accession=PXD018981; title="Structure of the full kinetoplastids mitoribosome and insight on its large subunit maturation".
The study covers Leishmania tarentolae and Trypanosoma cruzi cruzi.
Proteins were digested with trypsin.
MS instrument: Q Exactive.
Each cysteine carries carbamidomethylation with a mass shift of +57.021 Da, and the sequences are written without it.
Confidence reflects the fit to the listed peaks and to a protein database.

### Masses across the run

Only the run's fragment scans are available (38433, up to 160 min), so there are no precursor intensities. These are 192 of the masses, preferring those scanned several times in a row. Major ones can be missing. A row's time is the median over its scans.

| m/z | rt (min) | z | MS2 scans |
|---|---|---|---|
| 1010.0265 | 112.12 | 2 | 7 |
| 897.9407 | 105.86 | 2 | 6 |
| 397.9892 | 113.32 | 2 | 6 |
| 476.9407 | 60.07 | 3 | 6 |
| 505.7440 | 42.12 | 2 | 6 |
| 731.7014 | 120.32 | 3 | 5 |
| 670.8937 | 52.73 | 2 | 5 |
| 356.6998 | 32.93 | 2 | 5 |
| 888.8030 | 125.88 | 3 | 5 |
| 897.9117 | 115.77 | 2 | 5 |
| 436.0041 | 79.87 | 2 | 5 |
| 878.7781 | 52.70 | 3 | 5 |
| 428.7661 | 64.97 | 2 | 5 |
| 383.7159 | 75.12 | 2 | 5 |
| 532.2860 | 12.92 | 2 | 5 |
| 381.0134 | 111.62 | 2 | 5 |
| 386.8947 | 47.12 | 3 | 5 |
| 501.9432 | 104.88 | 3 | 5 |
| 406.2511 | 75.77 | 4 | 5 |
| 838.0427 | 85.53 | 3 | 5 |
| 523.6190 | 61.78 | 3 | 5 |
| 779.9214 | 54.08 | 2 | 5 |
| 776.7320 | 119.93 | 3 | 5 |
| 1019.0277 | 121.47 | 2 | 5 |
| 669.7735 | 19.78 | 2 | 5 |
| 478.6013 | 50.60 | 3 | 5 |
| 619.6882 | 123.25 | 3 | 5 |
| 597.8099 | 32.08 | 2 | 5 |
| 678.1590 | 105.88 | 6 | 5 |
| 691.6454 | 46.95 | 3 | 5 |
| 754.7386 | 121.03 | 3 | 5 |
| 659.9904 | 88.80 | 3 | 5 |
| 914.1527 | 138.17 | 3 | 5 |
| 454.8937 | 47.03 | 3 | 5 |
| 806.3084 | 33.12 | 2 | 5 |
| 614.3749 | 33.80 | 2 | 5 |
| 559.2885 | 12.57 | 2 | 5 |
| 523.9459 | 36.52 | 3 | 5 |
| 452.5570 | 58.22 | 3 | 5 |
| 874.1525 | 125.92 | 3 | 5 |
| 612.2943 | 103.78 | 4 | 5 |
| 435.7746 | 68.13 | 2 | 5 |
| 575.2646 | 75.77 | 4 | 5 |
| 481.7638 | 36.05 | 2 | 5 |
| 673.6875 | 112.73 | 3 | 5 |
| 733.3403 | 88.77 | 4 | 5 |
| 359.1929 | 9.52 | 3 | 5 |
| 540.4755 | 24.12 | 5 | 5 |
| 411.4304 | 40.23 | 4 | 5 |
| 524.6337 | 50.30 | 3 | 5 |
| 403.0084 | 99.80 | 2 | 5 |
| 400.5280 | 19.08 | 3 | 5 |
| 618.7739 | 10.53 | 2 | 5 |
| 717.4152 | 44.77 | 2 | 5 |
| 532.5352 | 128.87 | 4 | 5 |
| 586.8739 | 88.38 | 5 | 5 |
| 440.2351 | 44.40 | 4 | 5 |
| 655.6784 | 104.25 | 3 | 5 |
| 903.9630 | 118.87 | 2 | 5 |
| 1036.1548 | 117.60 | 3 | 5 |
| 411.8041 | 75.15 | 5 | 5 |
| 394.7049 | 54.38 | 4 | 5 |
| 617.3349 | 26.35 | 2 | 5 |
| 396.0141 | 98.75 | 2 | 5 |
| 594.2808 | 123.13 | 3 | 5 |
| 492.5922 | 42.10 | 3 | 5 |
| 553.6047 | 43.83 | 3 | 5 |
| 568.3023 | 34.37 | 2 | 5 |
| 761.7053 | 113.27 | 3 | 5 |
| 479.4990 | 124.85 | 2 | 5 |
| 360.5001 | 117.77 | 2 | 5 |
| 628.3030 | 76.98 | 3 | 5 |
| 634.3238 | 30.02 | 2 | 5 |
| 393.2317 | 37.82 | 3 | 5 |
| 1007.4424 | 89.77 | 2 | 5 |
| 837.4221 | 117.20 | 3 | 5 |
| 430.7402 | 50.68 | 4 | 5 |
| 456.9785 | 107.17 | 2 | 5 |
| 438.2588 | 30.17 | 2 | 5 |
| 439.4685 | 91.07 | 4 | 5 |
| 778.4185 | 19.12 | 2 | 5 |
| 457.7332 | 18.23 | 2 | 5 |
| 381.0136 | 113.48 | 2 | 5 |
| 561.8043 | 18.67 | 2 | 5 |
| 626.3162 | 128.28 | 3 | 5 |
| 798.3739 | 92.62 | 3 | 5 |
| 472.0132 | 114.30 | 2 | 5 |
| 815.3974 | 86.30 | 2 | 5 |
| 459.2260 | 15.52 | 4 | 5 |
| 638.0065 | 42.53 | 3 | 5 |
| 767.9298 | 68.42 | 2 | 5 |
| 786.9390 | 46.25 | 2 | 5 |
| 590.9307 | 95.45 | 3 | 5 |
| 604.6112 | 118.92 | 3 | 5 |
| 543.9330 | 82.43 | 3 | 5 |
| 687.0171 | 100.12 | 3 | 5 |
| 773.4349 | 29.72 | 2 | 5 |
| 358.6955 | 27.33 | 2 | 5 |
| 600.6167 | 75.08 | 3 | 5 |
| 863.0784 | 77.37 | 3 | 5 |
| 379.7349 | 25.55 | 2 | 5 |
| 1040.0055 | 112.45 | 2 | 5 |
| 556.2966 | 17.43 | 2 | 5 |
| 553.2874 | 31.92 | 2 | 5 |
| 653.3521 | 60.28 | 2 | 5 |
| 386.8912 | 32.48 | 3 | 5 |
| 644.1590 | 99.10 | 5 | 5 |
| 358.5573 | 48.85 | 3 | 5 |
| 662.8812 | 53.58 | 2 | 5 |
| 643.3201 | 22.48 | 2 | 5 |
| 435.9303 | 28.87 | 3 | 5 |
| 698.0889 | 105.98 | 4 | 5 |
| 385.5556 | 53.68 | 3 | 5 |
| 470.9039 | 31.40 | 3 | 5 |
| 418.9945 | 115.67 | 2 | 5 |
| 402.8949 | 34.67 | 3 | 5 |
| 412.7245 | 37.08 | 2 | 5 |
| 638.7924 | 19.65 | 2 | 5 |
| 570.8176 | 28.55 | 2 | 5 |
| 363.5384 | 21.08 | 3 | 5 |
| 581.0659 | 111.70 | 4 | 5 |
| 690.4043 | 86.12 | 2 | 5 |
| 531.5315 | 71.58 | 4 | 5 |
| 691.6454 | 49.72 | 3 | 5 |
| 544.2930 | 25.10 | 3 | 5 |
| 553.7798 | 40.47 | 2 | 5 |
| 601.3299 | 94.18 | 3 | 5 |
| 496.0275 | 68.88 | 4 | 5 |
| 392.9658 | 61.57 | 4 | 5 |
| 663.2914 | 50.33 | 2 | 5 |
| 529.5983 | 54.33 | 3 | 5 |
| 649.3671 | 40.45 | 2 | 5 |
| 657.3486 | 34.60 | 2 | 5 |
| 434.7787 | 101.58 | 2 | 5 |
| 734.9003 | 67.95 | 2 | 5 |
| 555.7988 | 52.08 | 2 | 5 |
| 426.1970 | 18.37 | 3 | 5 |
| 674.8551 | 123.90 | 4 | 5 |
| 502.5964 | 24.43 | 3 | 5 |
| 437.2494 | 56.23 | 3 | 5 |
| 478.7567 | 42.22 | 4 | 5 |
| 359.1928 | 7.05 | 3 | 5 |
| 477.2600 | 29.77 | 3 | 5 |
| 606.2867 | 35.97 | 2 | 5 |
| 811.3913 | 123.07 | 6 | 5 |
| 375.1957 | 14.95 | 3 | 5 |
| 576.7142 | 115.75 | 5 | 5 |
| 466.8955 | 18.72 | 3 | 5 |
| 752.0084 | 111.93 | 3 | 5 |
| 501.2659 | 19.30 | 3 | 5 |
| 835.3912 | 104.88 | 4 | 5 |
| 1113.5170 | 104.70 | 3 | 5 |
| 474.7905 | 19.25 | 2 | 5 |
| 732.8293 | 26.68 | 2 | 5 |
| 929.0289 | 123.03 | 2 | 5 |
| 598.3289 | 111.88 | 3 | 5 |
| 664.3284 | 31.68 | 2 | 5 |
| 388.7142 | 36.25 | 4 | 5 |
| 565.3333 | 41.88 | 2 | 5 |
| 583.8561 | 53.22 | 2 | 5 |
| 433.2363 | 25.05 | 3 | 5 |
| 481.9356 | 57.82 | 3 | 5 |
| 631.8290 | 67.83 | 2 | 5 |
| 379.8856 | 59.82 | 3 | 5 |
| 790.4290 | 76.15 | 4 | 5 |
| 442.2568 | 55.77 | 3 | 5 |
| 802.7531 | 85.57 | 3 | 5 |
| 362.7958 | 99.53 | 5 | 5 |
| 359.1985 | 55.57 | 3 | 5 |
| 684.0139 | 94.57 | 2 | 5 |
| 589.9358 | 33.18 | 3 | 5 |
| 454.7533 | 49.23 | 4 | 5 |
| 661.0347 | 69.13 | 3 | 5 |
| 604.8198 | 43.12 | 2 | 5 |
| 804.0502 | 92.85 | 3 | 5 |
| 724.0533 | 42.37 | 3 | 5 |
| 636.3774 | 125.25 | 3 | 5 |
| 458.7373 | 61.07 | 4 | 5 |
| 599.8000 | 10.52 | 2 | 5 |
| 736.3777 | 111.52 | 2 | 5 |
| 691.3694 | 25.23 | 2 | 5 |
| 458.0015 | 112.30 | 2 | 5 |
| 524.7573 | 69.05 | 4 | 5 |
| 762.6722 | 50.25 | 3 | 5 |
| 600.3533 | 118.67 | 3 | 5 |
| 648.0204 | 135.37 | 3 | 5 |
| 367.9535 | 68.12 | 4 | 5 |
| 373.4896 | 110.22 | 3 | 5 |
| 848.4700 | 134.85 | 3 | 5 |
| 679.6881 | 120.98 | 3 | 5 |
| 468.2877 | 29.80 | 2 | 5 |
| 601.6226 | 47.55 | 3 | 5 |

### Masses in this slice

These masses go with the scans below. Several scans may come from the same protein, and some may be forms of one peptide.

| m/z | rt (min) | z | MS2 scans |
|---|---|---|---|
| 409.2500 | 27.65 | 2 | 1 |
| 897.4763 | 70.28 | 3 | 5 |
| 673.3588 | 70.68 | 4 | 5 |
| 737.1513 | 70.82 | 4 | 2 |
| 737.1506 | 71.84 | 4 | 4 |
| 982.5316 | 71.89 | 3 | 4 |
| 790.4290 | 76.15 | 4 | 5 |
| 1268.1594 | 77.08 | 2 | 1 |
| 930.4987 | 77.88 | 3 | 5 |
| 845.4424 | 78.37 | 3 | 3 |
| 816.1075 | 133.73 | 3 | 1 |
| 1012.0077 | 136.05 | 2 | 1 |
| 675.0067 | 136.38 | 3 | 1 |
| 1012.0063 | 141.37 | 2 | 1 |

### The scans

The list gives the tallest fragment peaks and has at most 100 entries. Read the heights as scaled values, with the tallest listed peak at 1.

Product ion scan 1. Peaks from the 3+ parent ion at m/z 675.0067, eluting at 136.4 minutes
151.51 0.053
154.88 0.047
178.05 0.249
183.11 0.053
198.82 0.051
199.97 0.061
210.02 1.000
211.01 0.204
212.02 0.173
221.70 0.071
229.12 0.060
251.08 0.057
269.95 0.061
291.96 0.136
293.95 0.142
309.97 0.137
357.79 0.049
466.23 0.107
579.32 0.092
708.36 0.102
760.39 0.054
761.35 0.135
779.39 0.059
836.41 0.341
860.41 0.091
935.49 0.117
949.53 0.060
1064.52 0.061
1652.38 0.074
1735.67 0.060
Annotated peaks:
466.23,y4
579.32,y5
708.36,y6
760.39,y15^2
761.35,b7
779.39,y7
836.41,y8
860.41,b8
935.49,y9
1064.52,y10
Top candidate: INFEEGAVVEVGAELSTMK
How sure: 99%

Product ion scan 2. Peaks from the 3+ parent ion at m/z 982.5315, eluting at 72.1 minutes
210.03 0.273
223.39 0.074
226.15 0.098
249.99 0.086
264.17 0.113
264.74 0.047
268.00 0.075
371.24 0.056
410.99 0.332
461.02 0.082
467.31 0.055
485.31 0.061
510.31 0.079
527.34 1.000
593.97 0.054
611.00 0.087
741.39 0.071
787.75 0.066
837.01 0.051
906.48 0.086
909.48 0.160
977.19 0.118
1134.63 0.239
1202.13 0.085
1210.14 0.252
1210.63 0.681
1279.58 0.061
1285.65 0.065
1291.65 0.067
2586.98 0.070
Annotated peaks:
226.15,int PK
264.17,y4^2
510.31,y4-17
527.34,y4
741.39,b7
906.48,y17^2
909.48,b9
1134.63,b11
1210.14,b24^2
1291.65,y12
Top candidate: RSVETPAPAPKPPQVVTTTTTGSDPRVR
How sure: 60%

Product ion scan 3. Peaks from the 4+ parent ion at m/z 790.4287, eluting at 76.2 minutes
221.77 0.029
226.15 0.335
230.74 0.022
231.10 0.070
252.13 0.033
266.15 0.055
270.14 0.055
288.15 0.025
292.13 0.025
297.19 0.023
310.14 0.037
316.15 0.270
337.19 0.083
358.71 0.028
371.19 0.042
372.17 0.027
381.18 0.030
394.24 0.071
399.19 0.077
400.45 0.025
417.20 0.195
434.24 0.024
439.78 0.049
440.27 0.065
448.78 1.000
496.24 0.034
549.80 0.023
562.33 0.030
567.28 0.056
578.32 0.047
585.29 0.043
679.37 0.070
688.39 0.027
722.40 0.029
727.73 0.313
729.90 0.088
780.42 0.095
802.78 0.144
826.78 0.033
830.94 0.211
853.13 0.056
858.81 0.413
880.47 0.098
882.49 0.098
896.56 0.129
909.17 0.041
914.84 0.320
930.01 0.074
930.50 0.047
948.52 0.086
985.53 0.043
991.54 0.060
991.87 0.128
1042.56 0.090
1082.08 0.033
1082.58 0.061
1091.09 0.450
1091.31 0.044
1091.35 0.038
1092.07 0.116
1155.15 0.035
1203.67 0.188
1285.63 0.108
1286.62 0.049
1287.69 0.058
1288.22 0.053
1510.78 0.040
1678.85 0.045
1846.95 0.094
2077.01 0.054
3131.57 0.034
Annotated peaks:
226.15,int PK
231.10,int ET
252.13,int TPA-18
266.15,int PAP
270.14,int TPA
288.15,a3
297.19,int APK
316.15,b3
337.19,int PAPA
394.24,int PAPK
399.19,b4-18
417.20,b4
434.24,int PAPAP
440.27,y7-17^2
448.78,y7^2
496.24,b5-18
549.80,y9^2
562.33,int PAPAPK
567.28,b6-18
578.32,y10^2
585.29,b6
679.37,y12^2
727.73,y20^3
729.90,y13^2
780.42,y14^2
802.78,y22^3
830.94,y15^2
858.81,y24^3
880.47,y16^2
882.49,y25^3
896.56,y7
914.84,y26^3
930.01,y17^2
948.52,y27^3
985.53,y18-17^2
991.54,y28^3
991.87,y28^3 M+1
1042.56,y19^2
1082.08,y20-18^2
1082.58,y20-17^2
1091.09,y20^2
1155.15,y21^2
1203.67,y22^2
1287.69,y24^2
Top candidate: SVETPAPAPKPPQVVTTTTTGSDPRVRNVR
How sure: 99%

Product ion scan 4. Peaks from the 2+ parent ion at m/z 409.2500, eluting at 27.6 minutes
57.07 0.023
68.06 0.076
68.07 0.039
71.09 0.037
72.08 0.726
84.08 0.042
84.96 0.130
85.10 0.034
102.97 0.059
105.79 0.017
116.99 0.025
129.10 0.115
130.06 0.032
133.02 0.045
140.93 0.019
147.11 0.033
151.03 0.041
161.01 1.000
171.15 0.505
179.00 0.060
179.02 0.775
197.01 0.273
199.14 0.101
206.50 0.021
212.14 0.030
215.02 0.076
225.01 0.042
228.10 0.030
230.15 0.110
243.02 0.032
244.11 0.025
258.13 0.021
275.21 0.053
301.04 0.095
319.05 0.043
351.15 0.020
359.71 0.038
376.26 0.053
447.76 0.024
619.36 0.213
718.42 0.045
Annotated peaks:
72.08,V immonium
84.08,K-17 immonium
129.10,y1-18
147.11,y1
171.15,a2
199.14,b2
275.21,y2
359.71,y6^2
376.26,y3
619.36,y5
718.42,y6
Top candidate: VVGWTKK
How sure: 80%

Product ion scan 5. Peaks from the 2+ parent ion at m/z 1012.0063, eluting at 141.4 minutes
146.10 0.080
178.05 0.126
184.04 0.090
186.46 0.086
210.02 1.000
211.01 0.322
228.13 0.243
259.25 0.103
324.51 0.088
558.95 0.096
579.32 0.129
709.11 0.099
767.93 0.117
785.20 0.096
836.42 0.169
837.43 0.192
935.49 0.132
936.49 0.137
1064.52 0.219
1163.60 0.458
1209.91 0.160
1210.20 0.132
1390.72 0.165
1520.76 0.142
Same neutral mass as scan 1, in a different charge state, but 5 min later. The peaks in common include scan 1's y5, y8, y9 and y10.
Annotated peaks:
228.13,b2
579.32,y5
836.42,y8
935.49,y9
936.49,y9 M+1
1064.52,y10
1163.60,y11
1390.72,y14
Top candidate: INFEEGAVVEVGAELSTMK
How sure: 90%

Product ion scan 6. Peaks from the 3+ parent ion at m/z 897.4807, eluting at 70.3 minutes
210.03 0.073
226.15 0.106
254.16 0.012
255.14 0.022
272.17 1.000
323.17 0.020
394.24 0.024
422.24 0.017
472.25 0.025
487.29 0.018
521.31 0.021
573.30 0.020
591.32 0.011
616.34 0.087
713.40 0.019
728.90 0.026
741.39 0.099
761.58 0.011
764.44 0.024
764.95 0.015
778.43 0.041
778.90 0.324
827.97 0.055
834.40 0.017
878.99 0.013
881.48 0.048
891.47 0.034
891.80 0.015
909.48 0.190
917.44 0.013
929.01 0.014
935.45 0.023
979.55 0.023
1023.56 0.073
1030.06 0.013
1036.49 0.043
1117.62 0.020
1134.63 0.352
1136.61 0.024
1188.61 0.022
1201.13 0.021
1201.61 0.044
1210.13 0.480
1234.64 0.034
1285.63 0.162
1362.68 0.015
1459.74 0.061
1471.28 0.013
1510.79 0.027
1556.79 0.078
Annotated peaks:
226.15,int PK
254.16,y2-18
255.14,y2-17
272.17,y2
323.17,int PPQ
394.24,int PAPK
422.24,int PPQV
472.25,b4
521.31,int PPQVV
573.30,b5
616.34,b12^2
713.40,a7
728.90,b14^2
741.39,b7
778.43,b15^2
778.90,y15^2
827.97,b16^2
834.40,y8
881.48,a9
891.47,y17^2
891.80,parent-17^3
909.48,b9
917.44,y9-18
929.01,b18^2
935.45,y9
979.55,b19^2
1030.06,b20^2
1036.49,y10
1134.63,b11
1201.13,b24-18^2
1201.61,b24-17^2
1210.13,b24^2
1234.64,y12
1362.68,y13
1459.74,y14
1556.79,y15
Top candidate: RSVETPAPAPKPPQVVTTTTTGSDPR
How sure: 90%

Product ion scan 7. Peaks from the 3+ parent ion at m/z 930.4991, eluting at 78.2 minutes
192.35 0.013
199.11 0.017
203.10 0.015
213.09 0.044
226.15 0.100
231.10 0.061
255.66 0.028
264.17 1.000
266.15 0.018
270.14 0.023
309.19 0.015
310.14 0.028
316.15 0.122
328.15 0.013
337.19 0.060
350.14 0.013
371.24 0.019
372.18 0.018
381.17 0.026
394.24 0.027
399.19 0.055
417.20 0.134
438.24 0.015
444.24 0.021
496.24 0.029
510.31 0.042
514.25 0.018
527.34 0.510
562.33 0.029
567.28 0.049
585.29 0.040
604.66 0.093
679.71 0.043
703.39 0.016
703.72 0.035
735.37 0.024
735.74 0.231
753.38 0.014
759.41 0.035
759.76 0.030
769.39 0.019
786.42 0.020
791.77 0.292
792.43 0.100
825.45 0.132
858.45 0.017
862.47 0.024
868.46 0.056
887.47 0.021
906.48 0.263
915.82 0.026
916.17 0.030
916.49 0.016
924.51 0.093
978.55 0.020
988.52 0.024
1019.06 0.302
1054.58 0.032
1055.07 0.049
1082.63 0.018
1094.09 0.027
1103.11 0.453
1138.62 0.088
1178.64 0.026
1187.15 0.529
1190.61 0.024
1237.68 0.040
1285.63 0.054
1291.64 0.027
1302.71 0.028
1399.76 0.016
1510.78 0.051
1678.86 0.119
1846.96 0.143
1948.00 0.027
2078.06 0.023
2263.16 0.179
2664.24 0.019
Compared with scan 3, the neutral mass is about 369.21 Da lighter. Recurring here: that scan's b3, b4 and b6. Shifted by that mass, divided by the ion's charge: that scan's y7 to 527.34 (y4 here), y7^2 to 264.17 (y4^2 here), y20^2 to 906.48 (y17^2 here), y22^2 to 1019.06 (y19^2 here), y24^2 to 1103.11 (y21^2 here).
Annotated peaks:
199.11,int TP
203.10,int TT
213.09,int DP
226.15,int PK
231.10,int ET
255.66,y4-17^2
264.17,y4^2
266.15,int PAP
270.14,int TPA
310.14,int ETP-18
316.15,b3
328.15,int ETP
337.19,int PAPA
394.24,int PAPK
399.19,b4-18
417.20,b4
444.24,y8^2
496.24,b5-18
510.31,y4-17
514.25,b5
527.34,y4
562.33,int PAPAPK
567.28,b6-18
585.29,b6
735.37,b8-18
753.38,b8
769.39,y7-17
786.42,y7
825.45,y24^3
868.46,y25^3
887.47,y8
906.48,y17^2
924.51,parent-18^3
988.52,y9
1019.06,y19^2
1054.58,y20^2
1094.09,y21-18^2
1103.11,y21^2
1138.62,y22^2
1178.64,y23-17^2
1187.15,y23^2
1190.61,y11
1237.68,y24^2
1399.76,b14
2263.16,b23
Top candidate: SVETPAPAPKPPQVVTTTTTGSDPRVR
How sure: 99%

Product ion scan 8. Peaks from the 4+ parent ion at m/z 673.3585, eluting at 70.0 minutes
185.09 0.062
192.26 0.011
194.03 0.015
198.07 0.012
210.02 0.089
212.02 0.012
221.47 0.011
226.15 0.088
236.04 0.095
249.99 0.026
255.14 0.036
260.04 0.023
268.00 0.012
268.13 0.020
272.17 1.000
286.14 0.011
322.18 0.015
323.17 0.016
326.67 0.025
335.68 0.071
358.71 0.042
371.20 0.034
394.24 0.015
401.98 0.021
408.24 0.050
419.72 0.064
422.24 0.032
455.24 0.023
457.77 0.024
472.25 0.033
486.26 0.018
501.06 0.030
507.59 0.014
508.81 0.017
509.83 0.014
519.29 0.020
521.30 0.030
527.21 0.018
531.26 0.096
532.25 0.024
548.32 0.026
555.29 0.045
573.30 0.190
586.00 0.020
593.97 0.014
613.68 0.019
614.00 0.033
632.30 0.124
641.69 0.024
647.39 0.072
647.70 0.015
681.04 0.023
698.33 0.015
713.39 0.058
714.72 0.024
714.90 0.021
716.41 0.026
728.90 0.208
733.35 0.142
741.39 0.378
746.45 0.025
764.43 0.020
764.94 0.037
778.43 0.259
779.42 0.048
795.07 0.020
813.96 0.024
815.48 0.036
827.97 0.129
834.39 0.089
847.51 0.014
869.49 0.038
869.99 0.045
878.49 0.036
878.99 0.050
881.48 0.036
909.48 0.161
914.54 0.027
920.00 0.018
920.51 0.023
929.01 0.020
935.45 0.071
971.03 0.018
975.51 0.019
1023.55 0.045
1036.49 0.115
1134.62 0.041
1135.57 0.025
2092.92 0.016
Same neutral mass as scan 6, in a different charge state and at about the same time. The peaks in common include that scan's b14^2, b15^2, b16^2, b18^2, y2, y8, y9 and y10.
Annotated peaks:
226.15,int PK
255.14,y2-17
272.17,y2
323.17,int PPQ
326.67,b6-18^2
335.68,b6^2
371.20,b7^2
394.24,int PAPK
419.72,b8^2
422.24,int PPQV
455.24,b9^2
472.25,b4
486.26,b14^3
519.29,b15^3
521.30,int PPQVV
531.26,y5
548.32,int PKPPQ
555.29,b5-18
573.30,b5
586.00,b17^3
632.30,y6
647.39,int PKPPQV
713.39,a7
728.90,b14^2
733.35,y7
741.39,b7
778.43,b15^2
827.97,b16^2
834.39,y8
869.49,b17-18^2
869.99,b17-17^2
878.49,b17^2
878.99,b17^2 M+1
881.48,a9
909.48,b9
920.00,b18-18^2
920.51,b18-17^2
929.01,b18^2
935.45,y9
971.03,b19-17^2
975.51,y19^2
1036.49,y10
1134.62,b11
1135.57,y11
Top candidate: RSVETPAPAPKPPQVVTTTTTGSDPR
How sure: 99%

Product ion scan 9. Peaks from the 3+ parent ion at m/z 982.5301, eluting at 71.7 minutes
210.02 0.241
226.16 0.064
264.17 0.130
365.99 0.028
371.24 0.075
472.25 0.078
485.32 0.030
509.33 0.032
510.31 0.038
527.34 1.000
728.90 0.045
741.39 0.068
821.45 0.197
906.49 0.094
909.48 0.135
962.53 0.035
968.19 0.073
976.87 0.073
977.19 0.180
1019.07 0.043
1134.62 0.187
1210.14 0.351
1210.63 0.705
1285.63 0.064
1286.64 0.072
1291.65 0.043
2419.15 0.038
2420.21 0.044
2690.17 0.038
Against scan 7, this peptide measures about 156.09 Da heavier. Shared peaks include that scan's y4, y4^2, y17^2 and y19^2. Shifted by that mass: that scan's b3 to 472.25 (b4 here), b6 to 741.39 (b7 here), b8 to 909.48 (b9 here).
Annotated peaks:
226.16,int PK
264.17,y4^2
472.25,b4
510.31,y4-17
527.34,y4
728.90,b14^2
741.39,b7
906.49,y17^2
909.48,b9
976.87,parent-17^3
1019.07,y19^2
1134.62,b11
1210.14,b24^2
1210.63,b24^2 M+1
1291.65,y12
Top candidate: RSVETPAPAPKPPQVVTTTTTGSDPRVR
How sure: 90%

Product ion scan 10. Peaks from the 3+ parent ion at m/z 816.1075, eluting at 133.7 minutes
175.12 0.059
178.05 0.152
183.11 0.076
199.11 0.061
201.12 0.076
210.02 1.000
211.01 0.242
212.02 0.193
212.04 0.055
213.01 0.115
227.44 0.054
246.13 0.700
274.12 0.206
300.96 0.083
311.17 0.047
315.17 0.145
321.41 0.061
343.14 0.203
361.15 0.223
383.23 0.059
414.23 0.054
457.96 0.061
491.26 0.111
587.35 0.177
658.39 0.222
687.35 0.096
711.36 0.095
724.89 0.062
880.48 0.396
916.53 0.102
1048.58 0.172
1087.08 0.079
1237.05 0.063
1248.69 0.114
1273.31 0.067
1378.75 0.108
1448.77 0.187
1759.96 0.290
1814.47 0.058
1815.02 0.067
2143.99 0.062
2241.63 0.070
Annotated peaks:
183.11,int LS-18
199.11,int PT
201.12,int LS
246.13,a2
274.12,b2
311.17,int NVP
315.17,int SIN
343.14,b3-18
361.15,b3
383.23,int PTIA
414.23,int SINV
491.26,y4
687.35,b6
724.89,y14^2
880.48,y17^2
1048.58,y10
1087.08,y21^2
1248.69,y12
1448.77,y14
1759.96,y17
Top candidate: CLSINVPTIAESISSGKVVGWTK
How sure: 90%

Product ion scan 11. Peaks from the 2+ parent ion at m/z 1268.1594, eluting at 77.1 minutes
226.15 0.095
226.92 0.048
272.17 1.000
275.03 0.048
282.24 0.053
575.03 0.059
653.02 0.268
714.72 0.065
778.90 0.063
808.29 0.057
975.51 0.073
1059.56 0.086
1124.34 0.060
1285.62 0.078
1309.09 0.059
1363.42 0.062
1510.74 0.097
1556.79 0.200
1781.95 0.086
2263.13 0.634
Annotated peaks:
226.15,int PK
272.17,y2
778.90,y15^2
975.51,y19^2
1059.56,y21^2
1556.79,y15
1781.95,y17
2263.13,b23
Top candidate: SVETPAPAPKPPQVVTTTTTGSDPR picked at isotope +1
How sure: 60%

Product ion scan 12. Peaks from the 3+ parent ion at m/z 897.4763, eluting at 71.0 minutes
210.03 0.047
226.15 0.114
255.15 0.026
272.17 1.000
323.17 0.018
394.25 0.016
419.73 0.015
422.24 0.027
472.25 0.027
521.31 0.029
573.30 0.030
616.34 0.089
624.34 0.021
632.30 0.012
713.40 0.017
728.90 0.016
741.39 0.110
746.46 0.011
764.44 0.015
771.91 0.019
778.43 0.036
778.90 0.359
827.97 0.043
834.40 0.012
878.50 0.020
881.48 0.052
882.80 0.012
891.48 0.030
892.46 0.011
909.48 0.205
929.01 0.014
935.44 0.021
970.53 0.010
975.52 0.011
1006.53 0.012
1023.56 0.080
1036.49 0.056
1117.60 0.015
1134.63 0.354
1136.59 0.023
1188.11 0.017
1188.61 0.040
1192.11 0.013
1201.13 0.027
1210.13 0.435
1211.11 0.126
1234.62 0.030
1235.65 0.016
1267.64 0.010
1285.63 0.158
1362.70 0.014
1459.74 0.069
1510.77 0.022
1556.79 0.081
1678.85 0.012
The same neutral mass as scan 8, at another charge. The peaks in common include that scan's b17^2, b18^2, y2, y6, y8, y9, y10 and y19^2.
Annotated peaks:
226.15,int PK
255.15,y2-17
272.17,y2
323.17,int PPQ
394.25,int PAPK
419.73,b8^2
422.24,int PPQV
472.25,b4
521.31,int PPQVV
573.30,b5
616.34,b12^2
632.30,y6
713.40,a7
728.90,b14^2
741.39,b7
778.43,b15^2
778.90,y15^2
827.97,b16^2
834.40,y8
878.50,b17^2
881.48,a9
891.48,y17^2
892.46,b9-17
909.48,b9
929.01,b18^2
935.44,y9
970.53,b19-18^2
975.52,y19^2
1006.53,b10
1036.49,y10
1117.60,b11-17
1134.63,b11
1201.13,b24-18^2
1210.13,b24^2
1234.62,y12
1362.70,y13
1459.74,y14
1556.79,y15
Top candidate: RSVETPAPAPKPPQVVTTTTTGSDPR
How sure: 99%

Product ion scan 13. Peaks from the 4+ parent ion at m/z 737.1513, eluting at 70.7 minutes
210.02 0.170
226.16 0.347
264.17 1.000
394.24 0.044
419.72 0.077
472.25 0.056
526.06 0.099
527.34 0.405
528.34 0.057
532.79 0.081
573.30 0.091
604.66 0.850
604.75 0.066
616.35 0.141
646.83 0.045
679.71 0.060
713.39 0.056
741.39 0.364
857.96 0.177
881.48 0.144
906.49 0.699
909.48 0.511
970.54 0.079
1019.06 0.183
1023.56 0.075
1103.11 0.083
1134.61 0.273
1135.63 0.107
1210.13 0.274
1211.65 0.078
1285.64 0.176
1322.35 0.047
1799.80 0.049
The same neutral mass as scan 9, in a different charge state. Recurring here: that scan's b7, b9, b11, b24^2, y4, y4^2, y17^2 and y19^2.
Annotated peaks:
226.16,int PK
264.17,y4^2
394.24,int PAPK
419.72,b8^2
472.25,b4
527.34,y4
573.30,b5
604.66,y17^3
616.35,b12^2
679.71,y19^3
713.39,a7
741.39,b7
857.96,y16^2
881.48,a9
906.49,y17^2
909.48,b9
970.54,y18^2
1019.06,y19^2
1103.11,y21^2
1134.61,b11
1210.13,b24^2
Top candidate: RSVETPAPAPKPPQVVTTTTTGSDPRVR
How sure: 90%

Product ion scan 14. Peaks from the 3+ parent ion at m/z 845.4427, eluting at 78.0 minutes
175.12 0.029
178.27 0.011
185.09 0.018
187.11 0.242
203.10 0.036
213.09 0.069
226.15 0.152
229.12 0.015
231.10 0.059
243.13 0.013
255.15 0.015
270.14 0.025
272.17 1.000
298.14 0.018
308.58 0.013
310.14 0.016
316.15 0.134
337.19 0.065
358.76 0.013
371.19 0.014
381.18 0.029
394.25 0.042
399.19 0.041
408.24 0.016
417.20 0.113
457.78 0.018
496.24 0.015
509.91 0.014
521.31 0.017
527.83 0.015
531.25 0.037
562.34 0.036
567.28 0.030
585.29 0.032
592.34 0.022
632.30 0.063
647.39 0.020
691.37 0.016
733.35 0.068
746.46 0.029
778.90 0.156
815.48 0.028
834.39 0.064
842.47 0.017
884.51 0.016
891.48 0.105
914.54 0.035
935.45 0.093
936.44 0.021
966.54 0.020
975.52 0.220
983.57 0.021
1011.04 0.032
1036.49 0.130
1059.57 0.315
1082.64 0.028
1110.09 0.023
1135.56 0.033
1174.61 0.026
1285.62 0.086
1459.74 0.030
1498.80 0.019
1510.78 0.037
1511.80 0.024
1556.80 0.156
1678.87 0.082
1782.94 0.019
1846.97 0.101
Compared with scan 8, the neutral mass is about 156.10 Da lighter. Shared peaks include that scan's y5, y6, y7, y8, y9, y10, y11 and y19^2. Shifted by that mass: that scan's b4 to 316.15 (b3 here), b5 to 417.20 (b4 here), b7 to 585.29 (b6 here).
Annotated peaks:
175.12,y1
185.09,int DP-28
187.11,b2
203.10,int TT
213.09,int DP
226.15,int PK
229.12,int VE
231.10,int ET
255.15,y2-17
270.14,int TPA
272.17,y2
298.14,b3-18
316.15,b3
337.19,int PAPA
394.25,int PAPK
399.19,b4-18
417.20,b4
496.24,b5-18
521.31,int PPQVV
531.25,y5
562.34,int PAPAPK
567.28,b6-18
585.29,b6
632.30,y6
647.39,int PKPPQV
691.37,b14-18^2
733.35,y7
778.90,y15^2
834.39,y8
891.48,y17^2
935.45,y9
975.52,y19^2
1011.04,y20^2
1036.49,y10
1059.57,y21^2
1110.09,y22^2
1135.56,y11
1174.61,y23^2
1459.74,y14
1556.80,y15
Top candidate: SVETPAPAPKPPQVVTTTTTGSDPR
How sure: 99%

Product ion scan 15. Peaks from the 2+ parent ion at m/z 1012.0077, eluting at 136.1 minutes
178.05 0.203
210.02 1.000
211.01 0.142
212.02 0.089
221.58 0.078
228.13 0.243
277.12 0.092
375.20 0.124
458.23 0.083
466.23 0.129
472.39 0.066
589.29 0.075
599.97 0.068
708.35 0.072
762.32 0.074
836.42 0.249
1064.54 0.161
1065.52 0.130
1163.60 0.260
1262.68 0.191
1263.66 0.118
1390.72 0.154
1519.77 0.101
Same neutral mass as scan 1, at another charge and at about the same time. Shared peaks include scan 1's y4, y6 and y8.
Annotated peaks:
228.13,b2
277.12,int FE
375.20,b3
466.23,y4
708.35,y6
836.42,y8
1163.60,y11
1262.68,y12
1390.72,y14
1519.77,y15
Top candidate: INFEEGAVVEVGAELSTMK
How sure: 99%

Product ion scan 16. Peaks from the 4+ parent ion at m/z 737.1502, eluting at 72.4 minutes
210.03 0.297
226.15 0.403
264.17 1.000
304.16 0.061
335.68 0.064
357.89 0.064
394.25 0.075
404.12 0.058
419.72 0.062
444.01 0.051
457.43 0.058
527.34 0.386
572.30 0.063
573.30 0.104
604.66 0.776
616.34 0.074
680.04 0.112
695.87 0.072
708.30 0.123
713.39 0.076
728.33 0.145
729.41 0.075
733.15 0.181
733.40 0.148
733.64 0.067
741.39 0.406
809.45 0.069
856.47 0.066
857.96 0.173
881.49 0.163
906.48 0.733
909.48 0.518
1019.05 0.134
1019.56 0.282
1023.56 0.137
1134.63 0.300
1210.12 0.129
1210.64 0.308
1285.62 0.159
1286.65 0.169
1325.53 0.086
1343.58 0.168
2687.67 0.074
Same neutral mass as scan 9, in a different charge state. Shared peaks include scan 9's b7, b9, b11, b24^2, y4, y4^2, y17^2 and y19^2.
Annotated peaks:
226.15,int PK
264.17,y4^2
335.68,b6^2
394.25,int PAPK
419.72,b8^2
527.34,y4
572.30,y16^3
573.30,b5
604.66,y17^3
616.34,b12^2
695.87,y13^2
713.39,a7
729.41,y6
741.39,b7
857.96,y16^2
881.49,a9
906.48,y17^2
909.48,b9
1019.05,y19^2
1019.56,y19^2 M+1
1134.63,b11
1210.12,b24^2
Top candidate: RSVETPAPAPKPPQVVTTTTTGSDPRVR
How sure: 90%

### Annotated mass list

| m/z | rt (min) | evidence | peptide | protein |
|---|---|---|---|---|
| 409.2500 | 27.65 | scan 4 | VVGWTKK (uncertain) | dihydrolipoyllysine-residue succinyltransferase (A0A2V2V5E2), if the peptide is right |
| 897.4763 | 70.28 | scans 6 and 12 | RSVETPAPAPKPPQVVTTTTTGSDPR | dihydrolipoyllysine-residue succinyltransferase (A0A2V2V5E2) |
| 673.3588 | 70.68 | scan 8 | RSVETPAPAPKPPQVVTTTTTGSDPR | dihydrolipoyllysine-residue succinyltransferase (A0A2V2V5E2) |
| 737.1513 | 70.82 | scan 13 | RSVETPAPAPKPPQVVTTTTTGSDPRVR | dihydrolipoyllysine-residue succinyltransferase (A0A2V2V5E2) |
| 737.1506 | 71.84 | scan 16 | RSVETPAPAPKPPQVVTTTTTGSDPRVR | dihydrolipoyllysine-residue succinyltransferase (A0A2V2V5E2) |
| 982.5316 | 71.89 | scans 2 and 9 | RSVETPAPAPKPPQVVTTTTTGSDPRVR | dihydrolipoyllysine-residue succinyltransferase (A0A2V2V5E2) |
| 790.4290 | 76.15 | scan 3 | SVETPAPAPKPPQVVTTTTTGSDPRVRNVR | dihydrolipoyllysine-residue succinyltransferase (A0A2V2V5E2) |
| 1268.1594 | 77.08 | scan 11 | SVETPAPAPKPPQVVTTTTTGSDPR picked at isotope +1 (uncertain) | dihydrolipoyllysine-residue succinyltransferase (A0A2V2V5E2), if the peptide is right |
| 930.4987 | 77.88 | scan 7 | SVETPAPAPKPPQVVTTTTTGSDPRVR | dihydrolipoyllysine-residue succinyltransferase (A0A2V2V5E2) |
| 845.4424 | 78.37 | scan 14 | SVETPAPAPKPPQVVTTTTTGSDPR | dihydrolipoyllysine-residue succinyltransferase (A0A2V2V5E2) |
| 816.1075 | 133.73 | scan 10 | CLSINVPTIAESISSGKVVGWTK | dihydrolipoyllysine-residue succinyltransferase (A0A2V2V5E2) |
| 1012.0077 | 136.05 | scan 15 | INFEEGAVVEVGAELSTMK | dihydrolipoyllysine-residue succinyltransferase (A0A2V2V5E2) |
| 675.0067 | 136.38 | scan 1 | INFEEGAVVEVGAELSTMK | dihydrolipoyllysine-residue succinyltransferase (A0A2V2V5E2) |
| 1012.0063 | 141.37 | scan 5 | INFEEGAVVEVGAELSTMK | dihydrolipoyllysine-residue succinyltransferase (A0A2V2V5E2) |

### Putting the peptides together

- Scans 1, 3, 5, 6, 7, 8, 9, 10, 12, 13, 14, 15 and 16: 7 peptides of dihydrolipoyllysine-residue succinyltransferase (C3747_334g25, A0A2V2V5E2, Trypanosoma cruzi). These scans cover residues 25-47, 82-100 and 148-178 of its 404 residues. Scans 2, 4 and 11 may belong here too.